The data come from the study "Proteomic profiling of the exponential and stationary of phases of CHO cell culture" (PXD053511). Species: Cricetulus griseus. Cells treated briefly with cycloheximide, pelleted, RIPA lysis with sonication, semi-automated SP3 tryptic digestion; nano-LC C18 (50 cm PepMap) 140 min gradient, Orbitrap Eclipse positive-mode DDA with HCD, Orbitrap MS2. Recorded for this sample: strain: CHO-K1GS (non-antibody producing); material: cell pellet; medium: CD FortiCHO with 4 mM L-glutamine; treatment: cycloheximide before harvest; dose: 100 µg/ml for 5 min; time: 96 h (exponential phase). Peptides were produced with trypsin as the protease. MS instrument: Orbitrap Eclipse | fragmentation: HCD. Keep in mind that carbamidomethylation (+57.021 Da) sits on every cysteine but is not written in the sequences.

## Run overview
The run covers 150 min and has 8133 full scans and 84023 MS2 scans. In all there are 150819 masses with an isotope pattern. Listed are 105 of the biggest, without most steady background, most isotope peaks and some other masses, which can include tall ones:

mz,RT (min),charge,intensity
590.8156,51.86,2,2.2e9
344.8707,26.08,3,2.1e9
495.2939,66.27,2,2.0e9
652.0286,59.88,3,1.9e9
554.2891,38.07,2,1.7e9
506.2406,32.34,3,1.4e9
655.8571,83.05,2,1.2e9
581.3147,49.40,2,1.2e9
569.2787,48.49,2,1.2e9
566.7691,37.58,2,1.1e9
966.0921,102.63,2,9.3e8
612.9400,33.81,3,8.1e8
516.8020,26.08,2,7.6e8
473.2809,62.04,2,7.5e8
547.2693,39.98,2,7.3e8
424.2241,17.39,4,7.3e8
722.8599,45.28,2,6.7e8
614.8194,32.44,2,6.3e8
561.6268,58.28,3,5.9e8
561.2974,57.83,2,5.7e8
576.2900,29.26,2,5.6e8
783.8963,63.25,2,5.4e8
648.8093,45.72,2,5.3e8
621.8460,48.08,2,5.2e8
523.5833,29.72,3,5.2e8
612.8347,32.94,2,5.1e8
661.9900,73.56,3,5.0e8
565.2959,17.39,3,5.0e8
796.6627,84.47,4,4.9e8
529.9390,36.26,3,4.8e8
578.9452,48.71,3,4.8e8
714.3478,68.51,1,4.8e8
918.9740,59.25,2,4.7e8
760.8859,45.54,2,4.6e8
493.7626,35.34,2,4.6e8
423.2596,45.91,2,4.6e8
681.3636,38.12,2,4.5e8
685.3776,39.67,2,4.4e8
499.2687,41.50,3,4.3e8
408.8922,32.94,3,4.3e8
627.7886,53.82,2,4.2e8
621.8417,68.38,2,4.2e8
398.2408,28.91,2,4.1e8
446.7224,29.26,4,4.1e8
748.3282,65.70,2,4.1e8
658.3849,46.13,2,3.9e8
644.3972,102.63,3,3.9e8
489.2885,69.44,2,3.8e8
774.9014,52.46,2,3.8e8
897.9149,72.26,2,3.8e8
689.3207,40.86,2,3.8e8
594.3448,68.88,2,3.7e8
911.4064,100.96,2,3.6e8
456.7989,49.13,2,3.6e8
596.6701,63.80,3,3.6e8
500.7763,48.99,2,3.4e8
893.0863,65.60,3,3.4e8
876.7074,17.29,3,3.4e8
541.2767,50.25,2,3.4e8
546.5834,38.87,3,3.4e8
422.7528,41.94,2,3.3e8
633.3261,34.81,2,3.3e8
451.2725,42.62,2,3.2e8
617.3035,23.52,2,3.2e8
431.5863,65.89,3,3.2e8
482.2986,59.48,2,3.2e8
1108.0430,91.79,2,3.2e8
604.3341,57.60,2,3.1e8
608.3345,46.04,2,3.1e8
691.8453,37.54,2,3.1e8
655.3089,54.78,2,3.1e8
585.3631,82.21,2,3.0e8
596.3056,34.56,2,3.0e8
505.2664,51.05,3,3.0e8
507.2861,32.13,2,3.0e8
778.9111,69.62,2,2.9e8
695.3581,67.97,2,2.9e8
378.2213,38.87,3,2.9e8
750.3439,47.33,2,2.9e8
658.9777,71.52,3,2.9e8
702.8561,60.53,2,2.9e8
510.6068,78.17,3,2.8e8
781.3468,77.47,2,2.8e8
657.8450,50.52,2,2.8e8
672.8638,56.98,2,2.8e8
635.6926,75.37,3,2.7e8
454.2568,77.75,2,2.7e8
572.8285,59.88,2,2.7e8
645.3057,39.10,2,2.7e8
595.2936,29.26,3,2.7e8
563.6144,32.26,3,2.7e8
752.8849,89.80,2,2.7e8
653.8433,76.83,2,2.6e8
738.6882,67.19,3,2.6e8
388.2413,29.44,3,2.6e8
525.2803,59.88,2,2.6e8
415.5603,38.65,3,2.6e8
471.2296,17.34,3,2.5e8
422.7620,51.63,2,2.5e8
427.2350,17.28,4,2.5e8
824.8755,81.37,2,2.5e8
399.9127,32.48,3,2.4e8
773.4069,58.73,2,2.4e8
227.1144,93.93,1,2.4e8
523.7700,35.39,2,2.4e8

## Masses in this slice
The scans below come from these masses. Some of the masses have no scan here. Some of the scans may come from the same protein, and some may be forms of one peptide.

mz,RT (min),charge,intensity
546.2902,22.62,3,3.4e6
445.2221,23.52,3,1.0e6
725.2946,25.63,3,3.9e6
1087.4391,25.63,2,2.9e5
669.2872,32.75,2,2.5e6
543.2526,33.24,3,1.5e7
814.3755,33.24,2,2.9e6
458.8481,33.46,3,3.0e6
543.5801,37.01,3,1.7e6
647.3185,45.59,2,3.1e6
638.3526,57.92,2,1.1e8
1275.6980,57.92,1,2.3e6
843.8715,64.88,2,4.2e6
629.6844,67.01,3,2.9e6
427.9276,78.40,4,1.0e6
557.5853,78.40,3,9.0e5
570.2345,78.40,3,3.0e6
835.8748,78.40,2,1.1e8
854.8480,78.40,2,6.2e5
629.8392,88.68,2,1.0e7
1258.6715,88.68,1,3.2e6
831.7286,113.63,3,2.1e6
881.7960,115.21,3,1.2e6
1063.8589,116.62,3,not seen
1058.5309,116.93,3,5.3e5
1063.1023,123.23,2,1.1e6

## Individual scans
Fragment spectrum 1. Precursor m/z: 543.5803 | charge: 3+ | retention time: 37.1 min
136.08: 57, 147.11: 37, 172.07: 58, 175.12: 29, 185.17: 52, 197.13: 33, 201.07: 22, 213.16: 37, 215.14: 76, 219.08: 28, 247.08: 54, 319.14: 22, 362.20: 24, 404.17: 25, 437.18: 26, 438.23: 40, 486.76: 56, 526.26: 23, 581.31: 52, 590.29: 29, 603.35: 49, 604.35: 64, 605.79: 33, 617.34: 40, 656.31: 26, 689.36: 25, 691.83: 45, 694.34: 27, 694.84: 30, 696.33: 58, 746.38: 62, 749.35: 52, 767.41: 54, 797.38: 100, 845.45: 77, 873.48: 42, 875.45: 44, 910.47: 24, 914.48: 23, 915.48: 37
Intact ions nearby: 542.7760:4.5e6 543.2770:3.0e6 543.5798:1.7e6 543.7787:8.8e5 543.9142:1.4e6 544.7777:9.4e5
Leading candidate: MDATANDITN(+0.98)DRYK
Match confidence: very high
Fragment matches: y1 at 147.11; y4 at 581.31; y5 at 696.33; y6 at 797.38; y7 at 910.47; y10 2+ at 605.79; y11 2+ at 656.31; y12 2+ at 691.83; y13 2+ at 749.35; b2 at 247.08; a2 at 219.08; Y immonium at 136.08

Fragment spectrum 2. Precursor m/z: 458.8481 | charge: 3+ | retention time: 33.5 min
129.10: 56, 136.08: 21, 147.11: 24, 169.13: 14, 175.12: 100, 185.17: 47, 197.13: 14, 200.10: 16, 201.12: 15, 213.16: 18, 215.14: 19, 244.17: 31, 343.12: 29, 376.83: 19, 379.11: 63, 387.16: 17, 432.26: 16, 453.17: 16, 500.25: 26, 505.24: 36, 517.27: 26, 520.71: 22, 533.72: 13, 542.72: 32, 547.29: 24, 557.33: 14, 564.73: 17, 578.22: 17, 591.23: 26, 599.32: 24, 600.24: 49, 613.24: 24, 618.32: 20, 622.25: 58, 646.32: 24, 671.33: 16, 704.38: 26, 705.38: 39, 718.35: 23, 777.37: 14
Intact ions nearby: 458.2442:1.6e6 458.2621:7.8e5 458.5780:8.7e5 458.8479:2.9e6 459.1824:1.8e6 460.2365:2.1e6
Leading candidate: MDATANDITNDR with a calcium ion in place of two protons (+37.947 Da); the site is not settled
Match confidence: low
Fragment matches: y1 at 175.12; y4 at 505.24; y5 at 618.32; y10 2+ at 564.73; y10 3+ at 376.83; y11 2+ at 622.25; y3-NH3 at 387.16; y11-H2O 2+ at 613.24; precursor-NH3 3+ at 453.17

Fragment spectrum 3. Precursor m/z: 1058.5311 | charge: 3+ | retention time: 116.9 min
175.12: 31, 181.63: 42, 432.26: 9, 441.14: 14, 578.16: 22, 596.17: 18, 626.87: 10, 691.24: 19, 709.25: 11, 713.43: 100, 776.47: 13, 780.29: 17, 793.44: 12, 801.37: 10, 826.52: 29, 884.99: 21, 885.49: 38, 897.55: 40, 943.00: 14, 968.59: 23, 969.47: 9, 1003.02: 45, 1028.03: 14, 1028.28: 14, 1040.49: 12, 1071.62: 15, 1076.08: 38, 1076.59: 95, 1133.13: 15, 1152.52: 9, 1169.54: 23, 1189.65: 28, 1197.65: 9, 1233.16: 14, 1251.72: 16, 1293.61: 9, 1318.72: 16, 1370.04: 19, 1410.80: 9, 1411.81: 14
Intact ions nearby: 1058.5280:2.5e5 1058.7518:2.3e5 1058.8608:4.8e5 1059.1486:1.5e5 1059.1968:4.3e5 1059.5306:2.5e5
Leading candidate: WGWLSGNPAAEPGQDAGGGGGPWAALPALSGLR
Match confidence: high
Fragment matches: y1 at 175.12; y4 at 432.26; y7 at 713.43; y8 at 826.52; y9 at 897.55; y10 at 968.59; y12 at 1251.72; y22 2+ at 1003.02; b7 at 801.37; b10 at 1040.49; b11 at 1169.54; b11-NH3 at 1152.52

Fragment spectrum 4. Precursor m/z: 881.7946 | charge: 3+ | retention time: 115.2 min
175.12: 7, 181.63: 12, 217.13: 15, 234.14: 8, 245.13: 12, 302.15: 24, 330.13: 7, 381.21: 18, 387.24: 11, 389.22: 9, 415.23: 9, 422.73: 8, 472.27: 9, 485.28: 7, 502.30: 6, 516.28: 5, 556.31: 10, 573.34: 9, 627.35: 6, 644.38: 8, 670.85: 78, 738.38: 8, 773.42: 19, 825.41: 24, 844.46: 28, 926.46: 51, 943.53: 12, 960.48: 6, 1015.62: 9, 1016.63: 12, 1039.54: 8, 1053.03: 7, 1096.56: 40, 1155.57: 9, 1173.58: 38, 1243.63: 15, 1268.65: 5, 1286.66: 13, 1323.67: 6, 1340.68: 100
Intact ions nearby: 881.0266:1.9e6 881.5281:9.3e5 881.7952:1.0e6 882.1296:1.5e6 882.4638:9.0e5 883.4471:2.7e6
Leading candidate: not identified

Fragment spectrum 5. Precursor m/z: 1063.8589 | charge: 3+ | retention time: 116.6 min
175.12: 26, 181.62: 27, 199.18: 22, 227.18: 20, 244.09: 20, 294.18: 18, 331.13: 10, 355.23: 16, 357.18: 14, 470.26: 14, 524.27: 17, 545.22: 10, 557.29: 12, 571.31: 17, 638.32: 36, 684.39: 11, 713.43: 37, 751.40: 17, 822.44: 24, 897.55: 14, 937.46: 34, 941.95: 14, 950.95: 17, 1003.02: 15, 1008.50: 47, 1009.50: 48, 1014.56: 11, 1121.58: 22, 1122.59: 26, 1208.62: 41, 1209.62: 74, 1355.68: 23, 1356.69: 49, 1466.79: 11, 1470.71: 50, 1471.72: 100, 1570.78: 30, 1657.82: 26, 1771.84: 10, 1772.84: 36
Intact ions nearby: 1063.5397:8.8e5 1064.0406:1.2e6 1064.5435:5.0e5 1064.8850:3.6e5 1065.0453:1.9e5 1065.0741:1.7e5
Leading candidate: WGWLSGNPASEPGQDAGGGGGPWAALPALSGLR
Match confidence: low
Fragment matches: y1 at 175.12; y7 at 713.43; y9 at 897.55; y22 2+ at 1003.02

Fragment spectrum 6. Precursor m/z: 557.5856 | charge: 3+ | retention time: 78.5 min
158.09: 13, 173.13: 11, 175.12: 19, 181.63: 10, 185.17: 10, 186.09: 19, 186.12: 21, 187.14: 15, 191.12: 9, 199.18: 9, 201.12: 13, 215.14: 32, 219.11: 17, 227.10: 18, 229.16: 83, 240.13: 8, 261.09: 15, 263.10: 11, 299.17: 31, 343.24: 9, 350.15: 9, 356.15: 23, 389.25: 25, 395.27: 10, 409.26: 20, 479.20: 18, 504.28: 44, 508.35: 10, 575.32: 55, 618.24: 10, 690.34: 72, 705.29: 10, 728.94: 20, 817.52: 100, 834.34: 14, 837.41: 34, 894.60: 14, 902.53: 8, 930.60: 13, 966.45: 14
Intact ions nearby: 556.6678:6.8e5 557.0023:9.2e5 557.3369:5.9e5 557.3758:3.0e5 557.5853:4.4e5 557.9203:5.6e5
Leading candidate: FAMEPEEFDADTLR
Match confidence: very high
Fragment matches: y1 at 175.12; y3 at 389.25; y4 at 504.28; y5 at 575.32; y6 at 690.34; y7 at 837.41; y8 at 966.45; b2 at 219.11; b3 at 350.15; b4 at 479.20; b6 at 705.29; b7 at 834.34; y1-NH3 at 158.09; y3-H2O 2+ at 186.12; a2 at 191.12; int TL-CO at 187.14; int TL at 215.14; int EP at 227.10; int ME at 261.09; int FD at 263.10; int EPE at 356.15; int PEEFD at 618.24

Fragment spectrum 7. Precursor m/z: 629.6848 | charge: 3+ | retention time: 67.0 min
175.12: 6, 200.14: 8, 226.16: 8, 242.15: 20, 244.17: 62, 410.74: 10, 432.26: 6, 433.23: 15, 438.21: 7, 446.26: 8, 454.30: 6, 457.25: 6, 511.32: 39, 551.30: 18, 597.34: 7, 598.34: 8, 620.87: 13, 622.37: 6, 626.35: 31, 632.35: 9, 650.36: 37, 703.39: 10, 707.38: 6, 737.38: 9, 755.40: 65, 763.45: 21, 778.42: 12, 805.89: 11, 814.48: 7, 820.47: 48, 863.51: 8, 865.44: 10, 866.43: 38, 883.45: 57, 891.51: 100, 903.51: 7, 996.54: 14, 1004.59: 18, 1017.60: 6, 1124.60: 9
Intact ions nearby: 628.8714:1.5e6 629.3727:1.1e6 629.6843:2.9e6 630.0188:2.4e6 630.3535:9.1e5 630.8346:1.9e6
Leading candidate: AATHGLVLGALQEDGPLPK
Match confidence: very high
Fragment matches: y2 at 244.17; y4 at 454.30; y5 at 511.32; y6 at 626.35; y7 at 755.40; y8 at 883.45; y9 at 996.54; y11 at 1124.60; b5 at 438.21; b6 at 551.30; b7 at 650.36; b8 at 763.45; b9 at 820.47; b9 2+ at 410.74; b10 at 891.51; b10 2+ at 446.26; b11 at 1004.59; y2-H2O at 226.16; y7-H2O at 737.38; y8-H2O at 865.44; y8-NH3 at 866.43; y8-H2O 2+ at 433.23; b7-H2O at 632.35; a7 at 622.37; a10 at 863.51; int LQ at 242.15

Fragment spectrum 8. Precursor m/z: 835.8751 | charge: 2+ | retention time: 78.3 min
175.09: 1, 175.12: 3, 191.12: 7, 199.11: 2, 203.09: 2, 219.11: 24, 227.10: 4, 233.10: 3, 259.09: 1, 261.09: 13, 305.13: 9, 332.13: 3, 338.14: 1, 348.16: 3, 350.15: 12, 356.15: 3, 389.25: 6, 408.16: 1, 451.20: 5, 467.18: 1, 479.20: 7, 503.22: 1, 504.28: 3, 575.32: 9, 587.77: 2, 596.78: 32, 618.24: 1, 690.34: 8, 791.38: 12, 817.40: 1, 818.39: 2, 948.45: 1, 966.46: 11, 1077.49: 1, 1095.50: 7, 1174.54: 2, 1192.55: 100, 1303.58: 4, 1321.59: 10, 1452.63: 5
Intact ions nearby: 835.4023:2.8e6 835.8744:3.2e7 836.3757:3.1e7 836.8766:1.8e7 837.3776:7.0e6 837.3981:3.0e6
The same neutral mass as scan 6, at another charge and at about the same time. The peaks in common include scan 6's b3, b4, y1, y3, y4, y5, y6 and y8.
Leading candidate: FAMEPEEFDADTLR
Match confidence: very high
Fragment matches: y1 at 175.12; y3 at 389.25; y4 at 504.28; y5 at 575.32; y6 at 690.34; y8 at 966.46; y9 at 1095.50; y10 at 1192.55; y10 2+ at 596.78; y11 at 1321.59; y12 at 1452.63; b2 at 219.11; b3 at 350.15; b4 at 479.20; y8-H2O at 948.45; y9-H2O at 1077.49; y10-H2O at 1174.54; y10-H2O 2+ at 587.77; y11-H2O at 1303.58; a2 at 191.12; a4 at 451.20; int AM-CO at 175.09; int EP-CO at 199.11; int AM at 203.09; int EP at 227.10; int ME-CO at 233.10; int EE at 259.09; int ME at 261.09; int AME at 332.13; int EPE-H2O at 338.14; int EPE at 356.15; int PEEF at 503.22; int PEEFD at 618.24

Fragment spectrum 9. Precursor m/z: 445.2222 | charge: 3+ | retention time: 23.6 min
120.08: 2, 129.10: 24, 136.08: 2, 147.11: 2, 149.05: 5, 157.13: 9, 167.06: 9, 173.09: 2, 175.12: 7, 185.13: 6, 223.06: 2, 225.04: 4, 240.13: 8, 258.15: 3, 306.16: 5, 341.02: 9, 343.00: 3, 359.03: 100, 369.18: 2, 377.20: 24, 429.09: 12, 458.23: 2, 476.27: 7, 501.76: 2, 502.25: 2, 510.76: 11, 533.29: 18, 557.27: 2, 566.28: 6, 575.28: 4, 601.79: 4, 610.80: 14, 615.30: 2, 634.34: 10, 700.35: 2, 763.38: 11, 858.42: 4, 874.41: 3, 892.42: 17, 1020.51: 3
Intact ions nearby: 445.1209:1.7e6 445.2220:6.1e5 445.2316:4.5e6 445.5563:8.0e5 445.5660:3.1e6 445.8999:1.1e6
Leading candidate: KLEEDDQTKDI
Match confidence: low
Next best: TAWREEEREK [very low]
More than one sequence is compatible with the scan.
Fragment matches (top candidate): y4 at 476.27; b5 at 615.30
Likely interfering peptide: LAEKEETGVAMR [z=3] - y1 at 175.12; b2 at 185.13; y2 at 306.16; y3 at 377.20; y5 at 533.29; y6 at 634.34; b6 at 700.35; y7 at 763.38; b8 at 858.42; y8 at 892.42; y9 at 1020.51

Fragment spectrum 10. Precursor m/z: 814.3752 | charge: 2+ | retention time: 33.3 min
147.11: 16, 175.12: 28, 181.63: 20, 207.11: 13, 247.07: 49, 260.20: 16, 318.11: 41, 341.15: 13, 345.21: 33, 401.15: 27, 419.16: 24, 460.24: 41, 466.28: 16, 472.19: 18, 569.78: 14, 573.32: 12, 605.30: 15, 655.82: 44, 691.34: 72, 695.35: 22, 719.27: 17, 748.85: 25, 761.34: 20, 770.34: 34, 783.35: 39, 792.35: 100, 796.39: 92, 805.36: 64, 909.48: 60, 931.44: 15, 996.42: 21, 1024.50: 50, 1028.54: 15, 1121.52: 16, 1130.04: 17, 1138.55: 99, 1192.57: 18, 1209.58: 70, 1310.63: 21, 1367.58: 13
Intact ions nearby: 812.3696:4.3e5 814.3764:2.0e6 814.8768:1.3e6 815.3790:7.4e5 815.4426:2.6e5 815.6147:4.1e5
Against scan 1, this peptide measures about 0.98 Da lighter. Shared peaks include that scan's b2 and y1. Moved by the same mass, divided by the ion's charge: scan 1's y5 to 695.35, y6 to 796.39, y7 to 909.48, y10 2+ to 605.30, y11 2+ to 655.82.
Leading candidate: MDATANDITNDRYK
Match confidence: very high
Fragment matches: y1 at 147.11; y3 at 466.28; y5 at 695.35; y6 at 796.39; y7 at 909.48; y8 at 1024.50; y9 at 1138.55; y9 2+ at 569.78; y10 at 1209.58; y10 2+ at 605.30; y11 at 1310.63; y11 2+ at 655.82; y12 2+ at 691.34; y13 2+ at 748.85; b2 at 247.07; b3 at 318.11; b4 at 419.16; b7 at 719.27; y9-NH3 at 1121.52; b4-H2O at 401.15; b5-H2O at 472.19; precursor-H2O 2+ at 805.36

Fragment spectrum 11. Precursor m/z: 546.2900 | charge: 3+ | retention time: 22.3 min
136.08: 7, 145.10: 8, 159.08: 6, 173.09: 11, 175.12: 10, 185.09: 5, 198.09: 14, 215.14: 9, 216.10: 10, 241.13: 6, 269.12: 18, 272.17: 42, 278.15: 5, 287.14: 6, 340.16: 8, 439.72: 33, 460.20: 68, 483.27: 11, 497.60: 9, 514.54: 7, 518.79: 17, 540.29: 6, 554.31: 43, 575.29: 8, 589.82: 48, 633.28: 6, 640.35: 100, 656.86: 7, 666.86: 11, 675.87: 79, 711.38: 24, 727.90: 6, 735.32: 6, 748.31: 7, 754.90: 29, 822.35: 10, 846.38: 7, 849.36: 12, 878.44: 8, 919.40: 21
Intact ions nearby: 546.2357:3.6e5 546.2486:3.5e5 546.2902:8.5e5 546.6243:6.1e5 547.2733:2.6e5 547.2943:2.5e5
Leading candidate: GASAATAAAASPRPPQGR
Match confidence: very high
Fragment matches: y1 at 175.12; y5 at 554.31; y9 2+ at 483.27; y10 2+ at 518.79; y12 2+ at 589.82; y13 2+ at 640.35; y14 2+ at 675.87; y15 2+ at 711.38; y16 2+ at 754.90; b3 at 216.10; b4 at 287.14; y14-H2O 2+ at 666.86; b3-H2O at 198.09; b4-H2O at 269.12; b5-H2O at 340.16; precursor-H2O 3+ at 540.29; int AS at 159.08; int SP at 185.09
Likely interfering peptide: ATPSCPAEMK [z=2] - b2 at 173.09; y2 at 278.15; y5 at 575.29; y6 at 735.32; y7 at 822.35; y8 at 919.40

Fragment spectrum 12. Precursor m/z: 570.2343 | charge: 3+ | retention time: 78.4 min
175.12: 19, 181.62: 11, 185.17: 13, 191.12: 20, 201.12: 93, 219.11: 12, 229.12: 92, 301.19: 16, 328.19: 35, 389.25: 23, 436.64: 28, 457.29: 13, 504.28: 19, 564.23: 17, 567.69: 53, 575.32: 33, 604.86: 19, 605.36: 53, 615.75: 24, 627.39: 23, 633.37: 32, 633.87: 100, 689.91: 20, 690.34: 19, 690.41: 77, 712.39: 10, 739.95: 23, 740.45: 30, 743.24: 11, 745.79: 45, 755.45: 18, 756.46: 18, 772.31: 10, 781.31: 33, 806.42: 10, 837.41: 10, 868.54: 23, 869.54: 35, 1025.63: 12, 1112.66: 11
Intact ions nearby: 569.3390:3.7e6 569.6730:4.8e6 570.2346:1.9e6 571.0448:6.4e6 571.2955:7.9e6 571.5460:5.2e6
Against scan 8, this peptide measures about 37.95 Da heavier. Shared peaks include scan 8's b2, y1, y3, y4, y5 and y6. Shifted by that mass, divided by the ion's charge: scan 8's y10 2+ to 615.75.
Leading candidate: FAMEPEEFDADTLR with a calcium ion in place of two protons (+37.947 Da); the site is not settled
Match confidence: high
Fragment matches: y1 at 175.12; y3 at 389.25; y4 at 504.28; y5 at 575.32; y6 at 690.34; y7 at 837.41; y10 2+ at 615.75; y12 2+ at 745.79; y13 2+ at 781.31; b2 at 219.11; b6 at 743.24; y13-H2O 2+ at 772.31; a2 at 191.12; precursor-H2O 3+ at 564.23

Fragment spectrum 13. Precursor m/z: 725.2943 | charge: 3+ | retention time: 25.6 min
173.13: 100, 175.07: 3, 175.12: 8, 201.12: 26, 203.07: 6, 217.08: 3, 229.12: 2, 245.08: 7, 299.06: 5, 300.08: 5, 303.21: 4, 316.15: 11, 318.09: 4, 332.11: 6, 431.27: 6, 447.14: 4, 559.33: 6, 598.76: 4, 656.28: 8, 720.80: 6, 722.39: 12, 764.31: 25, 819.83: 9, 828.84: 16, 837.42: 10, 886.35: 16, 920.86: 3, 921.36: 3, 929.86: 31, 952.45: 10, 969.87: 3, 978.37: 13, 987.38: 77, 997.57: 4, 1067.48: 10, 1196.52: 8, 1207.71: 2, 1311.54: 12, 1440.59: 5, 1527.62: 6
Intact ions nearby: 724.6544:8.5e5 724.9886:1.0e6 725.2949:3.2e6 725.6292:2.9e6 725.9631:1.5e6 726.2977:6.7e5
Leading candidate: SLDSDESEDEDDDYQQKR
Match confidence: very high
Fragment matches: y1 at 175.12; y2 at 303.21; y3 at 431.27; y4 at 559.33; y5 at 722.39; y6 at 837.42; y7 at 952.45; y8 at 1067.48; y9 at 1196.52; y9 2+ at 598.76; y10 at 1311.54; y10 2+ at 656.28; y11 at 1440.59; y11 2+ at 720.80; y12 at 1527.62; y12 2+ at 764.31; y13 2+ at 828.84; y14 2+ at 886.35; y15 2+ at 929.86; y16 2+ at 987.38; b2 at 201.12; b3 at 316.15; y13-H2O 2+ at 819.83; y15-H2O 2+ at 920.86; y15-NH3 2+ at 921.36; y16-H2O 2+ at 978.37; a2 at 173.13; int DS-CO at 175.07; int DS at 203.07; int ES at 217.08; int LD at 229.12; int DE at 245.08; int DSD-H2O at 300.08; int DSD at 318.09; int SDE at 332.11; int DSDE at 447.14

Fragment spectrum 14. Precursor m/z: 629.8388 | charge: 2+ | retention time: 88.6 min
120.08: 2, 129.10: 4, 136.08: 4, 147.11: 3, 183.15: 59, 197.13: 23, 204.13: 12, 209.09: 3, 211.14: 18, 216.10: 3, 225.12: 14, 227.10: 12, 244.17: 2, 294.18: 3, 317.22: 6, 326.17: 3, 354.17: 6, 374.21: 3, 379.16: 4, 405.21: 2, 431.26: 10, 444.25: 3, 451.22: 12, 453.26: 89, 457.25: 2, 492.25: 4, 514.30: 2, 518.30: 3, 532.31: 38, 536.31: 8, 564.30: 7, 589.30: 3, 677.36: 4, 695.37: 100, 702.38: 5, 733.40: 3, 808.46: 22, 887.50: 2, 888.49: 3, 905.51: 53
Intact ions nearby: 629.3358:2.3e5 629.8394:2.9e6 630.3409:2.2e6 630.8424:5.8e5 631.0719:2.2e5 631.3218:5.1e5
Leading candidate: (-17.03)-QLEPIYTNLGK
Match confidence: very high
Fragment matches: y1 at 147.11; y2 at 204.13; y3 at 317.22; y4 at 431.26; y5 at 532.31; y6 at 695.37; y7 at 808.46; y8 at 905.51; y8 2+ at 453.26; b2 at 225.12; b3 at 354.17; b4 at 451.22; b5 at 564.30; y1-H2O at 129.10; y5-H2O at 514.30; y6-H2O at 677.36; y8-H2O at 887.50; y8-NH3 at 888.49; y8-H2O 2+ at 444.25; a2 at 197.13; a3 at 326.17; a5 at 536.31; int PI-CO at 183.15; int EP-H2O at 209.09; int PI at 211.14; int TN at 216.10; int EP at 227.10; int PIY at 374.21; int YTN at 379.16; int IYTN at 492.25; int PIYTN at 589.30; int PIYTNL at 702.38; Y immonium at 136.08

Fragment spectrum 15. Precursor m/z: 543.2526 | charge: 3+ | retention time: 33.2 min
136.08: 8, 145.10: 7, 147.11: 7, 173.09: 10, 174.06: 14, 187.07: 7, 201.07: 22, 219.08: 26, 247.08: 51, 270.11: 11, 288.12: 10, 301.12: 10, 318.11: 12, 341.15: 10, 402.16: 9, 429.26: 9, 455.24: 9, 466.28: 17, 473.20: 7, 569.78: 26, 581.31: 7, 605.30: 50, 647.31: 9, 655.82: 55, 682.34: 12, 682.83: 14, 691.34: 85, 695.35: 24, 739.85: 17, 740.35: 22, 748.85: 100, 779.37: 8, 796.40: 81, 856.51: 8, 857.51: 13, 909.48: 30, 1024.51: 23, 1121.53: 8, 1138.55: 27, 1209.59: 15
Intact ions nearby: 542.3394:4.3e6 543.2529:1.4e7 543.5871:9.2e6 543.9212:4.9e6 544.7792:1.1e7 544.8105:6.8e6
Same neutral mass as scan 10, in a different charge state and at about the same time. The peaks in common include scan 10's y8, y9, y9 2+, y10, y10 2+, y11 2+, y12 2+ and y13 2+.
Leading candidate: MDATANDITNDRYK
Match confidence: very high
Fragment matches: y1 at 147.11; y3 at 466.28; y4 at 581.31; y5 at 695.35; y6 at 796.40; y7 at 909.48; y7 2+ at 455.24; y8 at 1024.51; y9 at 1138.55; y9 2+ at 569.78; y10 at 1209.59; y10 2+ at 605.30; y11 2+ at 655.82; y12 2+ at 691.34; y13 2+ at 748.85; b2 at 247.08; b3 at 318.11; y6-NH3 at 779.37; y9-NH3 at 1121.53; y11-NH3 2+ at 647.31; y12-H2O 2+ at 682.34; y12-NH3 2+ at 682.83; y13-H2O 2+ at 739.85; y13-NH3 2+ at 740.35; a2 at 219.08; int AT-CO at 145.10; int AT at 173.09; int DA at 187.07; int DAT-H2O at 270.11; int DAT at 288.12; int AND at 301.12; int TAND at 402.16; Y immonium at 136.08

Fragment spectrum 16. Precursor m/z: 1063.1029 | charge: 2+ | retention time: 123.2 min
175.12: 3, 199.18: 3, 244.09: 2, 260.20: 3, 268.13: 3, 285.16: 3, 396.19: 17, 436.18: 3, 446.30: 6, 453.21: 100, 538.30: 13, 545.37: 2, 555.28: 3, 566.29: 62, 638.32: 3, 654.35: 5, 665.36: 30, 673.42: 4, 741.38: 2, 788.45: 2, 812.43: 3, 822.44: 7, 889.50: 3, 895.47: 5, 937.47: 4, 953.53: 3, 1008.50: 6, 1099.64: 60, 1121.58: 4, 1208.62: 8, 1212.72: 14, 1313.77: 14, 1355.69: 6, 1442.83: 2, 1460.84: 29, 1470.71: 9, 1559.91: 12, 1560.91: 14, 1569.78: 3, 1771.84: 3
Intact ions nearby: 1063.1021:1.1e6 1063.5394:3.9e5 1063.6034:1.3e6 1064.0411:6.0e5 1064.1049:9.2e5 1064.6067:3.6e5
Leading candidate: unassigned

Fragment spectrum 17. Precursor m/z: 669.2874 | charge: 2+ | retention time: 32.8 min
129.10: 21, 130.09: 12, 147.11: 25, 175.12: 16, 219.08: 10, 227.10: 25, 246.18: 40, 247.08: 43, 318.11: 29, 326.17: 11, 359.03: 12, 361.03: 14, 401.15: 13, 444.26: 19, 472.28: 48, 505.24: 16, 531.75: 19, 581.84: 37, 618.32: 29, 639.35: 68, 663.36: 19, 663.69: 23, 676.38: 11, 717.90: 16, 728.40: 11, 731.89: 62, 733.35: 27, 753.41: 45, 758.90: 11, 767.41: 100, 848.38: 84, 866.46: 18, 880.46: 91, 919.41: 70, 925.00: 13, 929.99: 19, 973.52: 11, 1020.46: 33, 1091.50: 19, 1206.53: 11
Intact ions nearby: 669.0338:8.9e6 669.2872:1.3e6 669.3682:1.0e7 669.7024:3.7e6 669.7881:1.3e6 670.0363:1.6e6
Compared with scan 10, the neutral mass is about 290.18 Da lighter. Shared peaks include that scan's b2 and b3. Shifted by that mass: scan 10's y9 to 848.38 (y7 here), y10 to 919.41 (y8 here), y11 to 1020.46 (y9 here).
Leading candidate: MDATAN(+0.98)DITNDR
Match confidence: very high
Fragment matches: y1 at 175.12; y4 at 505.24; y5 at 618.32; y6 at 733.35; y7 at 848.38; y8 at 919.41; y9 at 1020.46; y10 at 1091.50; y11 at 1206.53; b2 at 247.08; b3 at 318.11; b4-H2O at 401.15; a2 at 219.08

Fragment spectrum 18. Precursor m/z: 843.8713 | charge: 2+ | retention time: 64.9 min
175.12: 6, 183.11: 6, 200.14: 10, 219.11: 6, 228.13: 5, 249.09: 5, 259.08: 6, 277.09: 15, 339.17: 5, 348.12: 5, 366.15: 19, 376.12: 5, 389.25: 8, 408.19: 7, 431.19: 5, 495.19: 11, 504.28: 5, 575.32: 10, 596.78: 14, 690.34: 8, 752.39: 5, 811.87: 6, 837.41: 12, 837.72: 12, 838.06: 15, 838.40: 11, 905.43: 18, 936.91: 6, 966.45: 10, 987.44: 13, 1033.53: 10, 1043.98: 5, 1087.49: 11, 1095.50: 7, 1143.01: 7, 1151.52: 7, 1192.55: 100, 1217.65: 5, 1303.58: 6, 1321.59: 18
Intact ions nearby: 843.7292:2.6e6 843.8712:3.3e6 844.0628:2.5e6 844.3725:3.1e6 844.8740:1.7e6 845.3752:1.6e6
Relative to scan 8, the neutral mass is about 15.99 Da heavier. The peaks in common include scan 8's y4, y5, y6, y8, y9, y10, y10 2+ and y11. Shifted by that mass: scan 8's b3 to 366.15, b4 to 495.19.
Leading candidate: FAM(+15.99)EPEEFDADTLR
Match confidence: very high
Fragment matches: y1 at 175.12; y3 at 389.25; y4 at 504.28; y5 at 575.32; y6 at 690.34; y7 at 837.41; y8 at 966.45; y9 at 1095.50; y10 at 1192.55; y10 2+ at 596.78; y11 at 1321.59; b2 at 219.11; b3 at 366.15; b4 at 495.19; y11-H2O at 1303.58; b4-CH4SO at 431.19; precursor-CH4SO 2+ at 811.87; int M(+15.99)E-CO at 249.09; int M(+15.99)E-H2O at 259.08; int M(+15.99)E at 277.09; int AM(+15.99)E at 348.12

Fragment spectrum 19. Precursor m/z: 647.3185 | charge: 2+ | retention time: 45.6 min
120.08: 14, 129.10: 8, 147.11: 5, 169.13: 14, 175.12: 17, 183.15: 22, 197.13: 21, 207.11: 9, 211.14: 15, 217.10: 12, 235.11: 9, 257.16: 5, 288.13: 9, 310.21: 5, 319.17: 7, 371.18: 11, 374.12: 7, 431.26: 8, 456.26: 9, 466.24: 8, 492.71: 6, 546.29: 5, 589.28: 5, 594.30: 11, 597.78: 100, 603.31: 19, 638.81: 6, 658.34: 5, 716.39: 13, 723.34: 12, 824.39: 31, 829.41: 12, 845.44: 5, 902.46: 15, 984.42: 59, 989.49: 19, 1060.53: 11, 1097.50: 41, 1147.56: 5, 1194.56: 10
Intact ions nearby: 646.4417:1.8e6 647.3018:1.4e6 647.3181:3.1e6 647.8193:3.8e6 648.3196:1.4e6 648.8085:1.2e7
Leading candidate: VPLCTEQFGSR
Match confidence: very high
Fragment matches: y1 at 175.12; y3 at 319.17; y4 at 466.24; y5 at 594.30; y6 at 723.34; y7 at 824.39; y8 at 984.42; y8 2+ at 492.71; y9 at 1097.50; y10 at 1194.56; y10 2+ at 597.78; b2 at 197.13; b3 at 310.21; a2 at 169.13; int PL-CO at 183.15; int PL at 211.14; int PLC at 371.18; F immonium at 120.08

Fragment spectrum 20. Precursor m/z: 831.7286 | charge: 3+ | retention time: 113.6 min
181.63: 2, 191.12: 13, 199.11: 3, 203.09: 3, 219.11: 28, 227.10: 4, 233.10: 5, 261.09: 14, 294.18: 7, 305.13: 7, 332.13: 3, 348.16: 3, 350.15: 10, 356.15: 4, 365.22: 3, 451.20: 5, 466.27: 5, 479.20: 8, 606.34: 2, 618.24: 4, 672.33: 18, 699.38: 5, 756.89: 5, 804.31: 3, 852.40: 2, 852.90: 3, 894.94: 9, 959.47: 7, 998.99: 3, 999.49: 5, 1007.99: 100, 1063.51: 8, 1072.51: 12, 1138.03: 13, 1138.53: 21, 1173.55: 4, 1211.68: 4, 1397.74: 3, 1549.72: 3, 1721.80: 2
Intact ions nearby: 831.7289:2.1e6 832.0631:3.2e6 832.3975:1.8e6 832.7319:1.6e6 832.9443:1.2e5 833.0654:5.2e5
Relative to scan 8, the neutral mass is about 822.43 Da heavier. Shared peaks include that scan's b2, b3 and b4. Shifted by that mass, divided by the ion's charge: scan 8's y3 to 1211.68 (y10 here), y5 to 1397.74 (y12 here), y10 2+ to 1007.99 (y17 2+ here).
Leading candidate: FAMEPEEFDADTLREFVTAFK
Match confidence: very high
Fragment matches: y2 at 294.18; y3 at 365.22; y4 at 466.27; y10 at 1211.68; y10 2+ at 606.34; y12 at 1397.74; y12 2+ at 699.38; y13 2+ at 756.89; y15 2+ at 894.94; y16 2+ at 959.47; y17 2+ at 1007.99; y18 2+ at 1072.51; y19 2+ at 1138.03; y20 2+ at 1173.55; b2 at 219.11; b3 at 350.15; b4 at 479.20; y17-H2O 2+ at 998.99; y17-NH3 2+ at 999.49; y18-H2O 2+ at 1063.51; a2 at 191.12; a4 at 451.20; int EP-CO at 199.11; int AM at 203.09; int EP at 227.10; int ME-CO at 233.10; int ME at 261.09; int AME at 332.13; int EPE at 356.15; int PEEFD at 618.24; y19 2+ isotope at 1138.53

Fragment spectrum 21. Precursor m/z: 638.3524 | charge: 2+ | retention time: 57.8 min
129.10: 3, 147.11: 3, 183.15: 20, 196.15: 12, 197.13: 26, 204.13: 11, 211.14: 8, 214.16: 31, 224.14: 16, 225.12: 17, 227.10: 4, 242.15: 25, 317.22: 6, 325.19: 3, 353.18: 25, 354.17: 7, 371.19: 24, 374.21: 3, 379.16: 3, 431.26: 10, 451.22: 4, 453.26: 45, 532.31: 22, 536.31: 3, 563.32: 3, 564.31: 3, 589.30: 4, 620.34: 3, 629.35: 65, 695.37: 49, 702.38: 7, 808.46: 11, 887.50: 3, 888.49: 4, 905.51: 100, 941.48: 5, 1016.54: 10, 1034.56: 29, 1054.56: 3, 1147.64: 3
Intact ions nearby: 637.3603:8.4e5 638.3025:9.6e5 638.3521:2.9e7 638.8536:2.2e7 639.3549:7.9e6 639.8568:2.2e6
Compared with scan 14, this peptide measures about 17.03 Da heavier. The peaks in common include scan 14's y2, y3, y4, y5, y6, y7, y8 and y8 2+. Shifted by that mass: that scan's b2 to 242.15, b3 to 371.19.
Leading candidate: QLEPIYTNLGK
Match confidence: very high
Fragment matches: y1 at 147.11; y2 at 204.13; y3 at 317.22; y4 at 431.26; y5 at 532.31; y6 at 695.37; y7 at 808.46; y8 at 905.51; y8 2+ at 453.26; y9 at 1034.56; y10 at 1147.64; b2 at 242.15; b3 at 371.19; y1-H2O at 129.10; y8-H2O at 887.50; y8-NH3 at 888.49; y9-H2O at 1016.54; b2-H2O at 224.14; b2-NH3 at 225.12; b3-H2O at 353.18; b3-NH3 at 354.17; b4-NH3 at 451.22; b5-H2O at 563.32; b5-NH3 at 564.31; b8-H2O at 941.48; b9-H2O at 1054.56; a2 at 214.16; precursor-H2O 2+ at 629.35; int PI-CO at 183.15; int PI at 211.14; int EP at 227.10; int PIY at 374.21; int YTN at 379.16; int PIYTN at 589.30; int PIYTNL at 702.38

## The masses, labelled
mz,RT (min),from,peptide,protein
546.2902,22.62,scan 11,GASAATAAAASPRPPQGR,DPM1
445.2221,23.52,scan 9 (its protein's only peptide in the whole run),KLEEDDQTKDI (uncertain),"YEATS domain-containing protein 4 (A0A9J7J4J1), if the peptide is right (rests on one peptide)"
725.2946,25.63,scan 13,SLDSDESEDEDDDYQQKR,Heat-and acid-stable phosphoprotein (A0A061I927)
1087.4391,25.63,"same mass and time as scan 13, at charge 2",SLDSDESEDEDDDYQQKR,Heat-and acid-stable phosphoprotein (A0A061I927)
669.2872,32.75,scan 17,MDATAN(+0.98)DITNDR,Protein disulfide-isomerase (A0A061HWS2)
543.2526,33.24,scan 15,MDATANDITNDRYK,Protein disulfide-isomerase (A0A061HWS2)
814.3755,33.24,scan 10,MDATANDITNDRYK,Protein disulfide-isomerase (A0A061HWS2)
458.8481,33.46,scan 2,MDATANDITNDR with a calcium ion in place of two protons (+37.947 Da) (unlocalised) (only a guess),"Protein disulfide-isomerase (A0A061HWS2), if the peptide is right"
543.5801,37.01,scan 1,MDATANDITN(+0.98)DRYK,Protein disulfide-isomerase (A0A061HWS2)
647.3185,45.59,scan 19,VPLCTEQFGSR,Rusf1
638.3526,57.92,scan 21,QLEPIYTNLGK,Protein disulfide-isomerase (A0A061HWS2)
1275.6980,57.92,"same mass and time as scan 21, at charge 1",QLEPIYTNLGK,Protein disulfide-isomerase (A0A061HWS2)
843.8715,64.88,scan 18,FAM(+15.99)EPEEFDADTLR,Protein disulfide-isomerase (A0A061HWS2)
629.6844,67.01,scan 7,AATHGLVLGALQEDGPLPK,Rusf1
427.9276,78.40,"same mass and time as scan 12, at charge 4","FAMEPEEFDADTLR and a calcium ion in place of two protons (+37.947 Da), position not fixed by the fragments",Protein disulfide-isomerase (A0A061HWS2)
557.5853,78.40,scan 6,FAMEPEEFDADTLR,Protein disulfide-isomerase (A0A061HWS2)
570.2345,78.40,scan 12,FAMEPEEFDADTLR with a calcium ion in place of two protons (+37.947 Da) (unlocalised),Protein disulfide-isomerase (A0A061HWS2)
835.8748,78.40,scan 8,FAMEPEEFDADTLR,Protein disulfide-isomerase (A0A061HWS2)
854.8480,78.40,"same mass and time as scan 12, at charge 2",FAMEPEEFDADTLR with a calcium ion in place of two protons (+37.947 Da) (unlocalised),Protein disulfide-isomerase (A0A061HWS2)
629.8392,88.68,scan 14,(-17.03)-QLEPIYTNLGK,Protein disulfide-isomerase (A0A061HWS2)
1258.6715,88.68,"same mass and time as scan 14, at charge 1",(-17.03)-QLEPIYTNLGK,Protein disulfide-isomerase (A0A061HWS2)
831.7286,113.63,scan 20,FAMEPEEFDADTLREFVTAFK,Protein disulfide-isomerase (A0A061HWS2)
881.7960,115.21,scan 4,unlabelled,-
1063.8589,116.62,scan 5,WGWLSGNPASEPGQDAGGGGGPWAALPALSGLR (uncertain),"a variant or close relative of Rusf1, if the peptide is right"
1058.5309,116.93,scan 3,WGWLSGNPAAEPGQDAGGGGGPWAALPALSGLR,Rusf1
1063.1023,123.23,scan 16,unlabelled,-

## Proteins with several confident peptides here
- Scans 1, 6, 8, 10, 12, 14, 15, 17, 18, 20 and 21: 5 peptides of Protein disulfide-isomerase (H671_8g19557, A0A061HWS2). These scans cover residues 1211-1231, 1285-1295 and 1308-1321 of its 1370 residues. Scan 2 may belong here too.
- Scans 3, 7 and 19: 3 peptides of Putative UPF0420 protein C16orf58 like protein (Rusf1, A0A061IGM1). These scans cover residues 9-19, 40-72 and 379-397 of its 466 residues. Scan 5 may belong here too.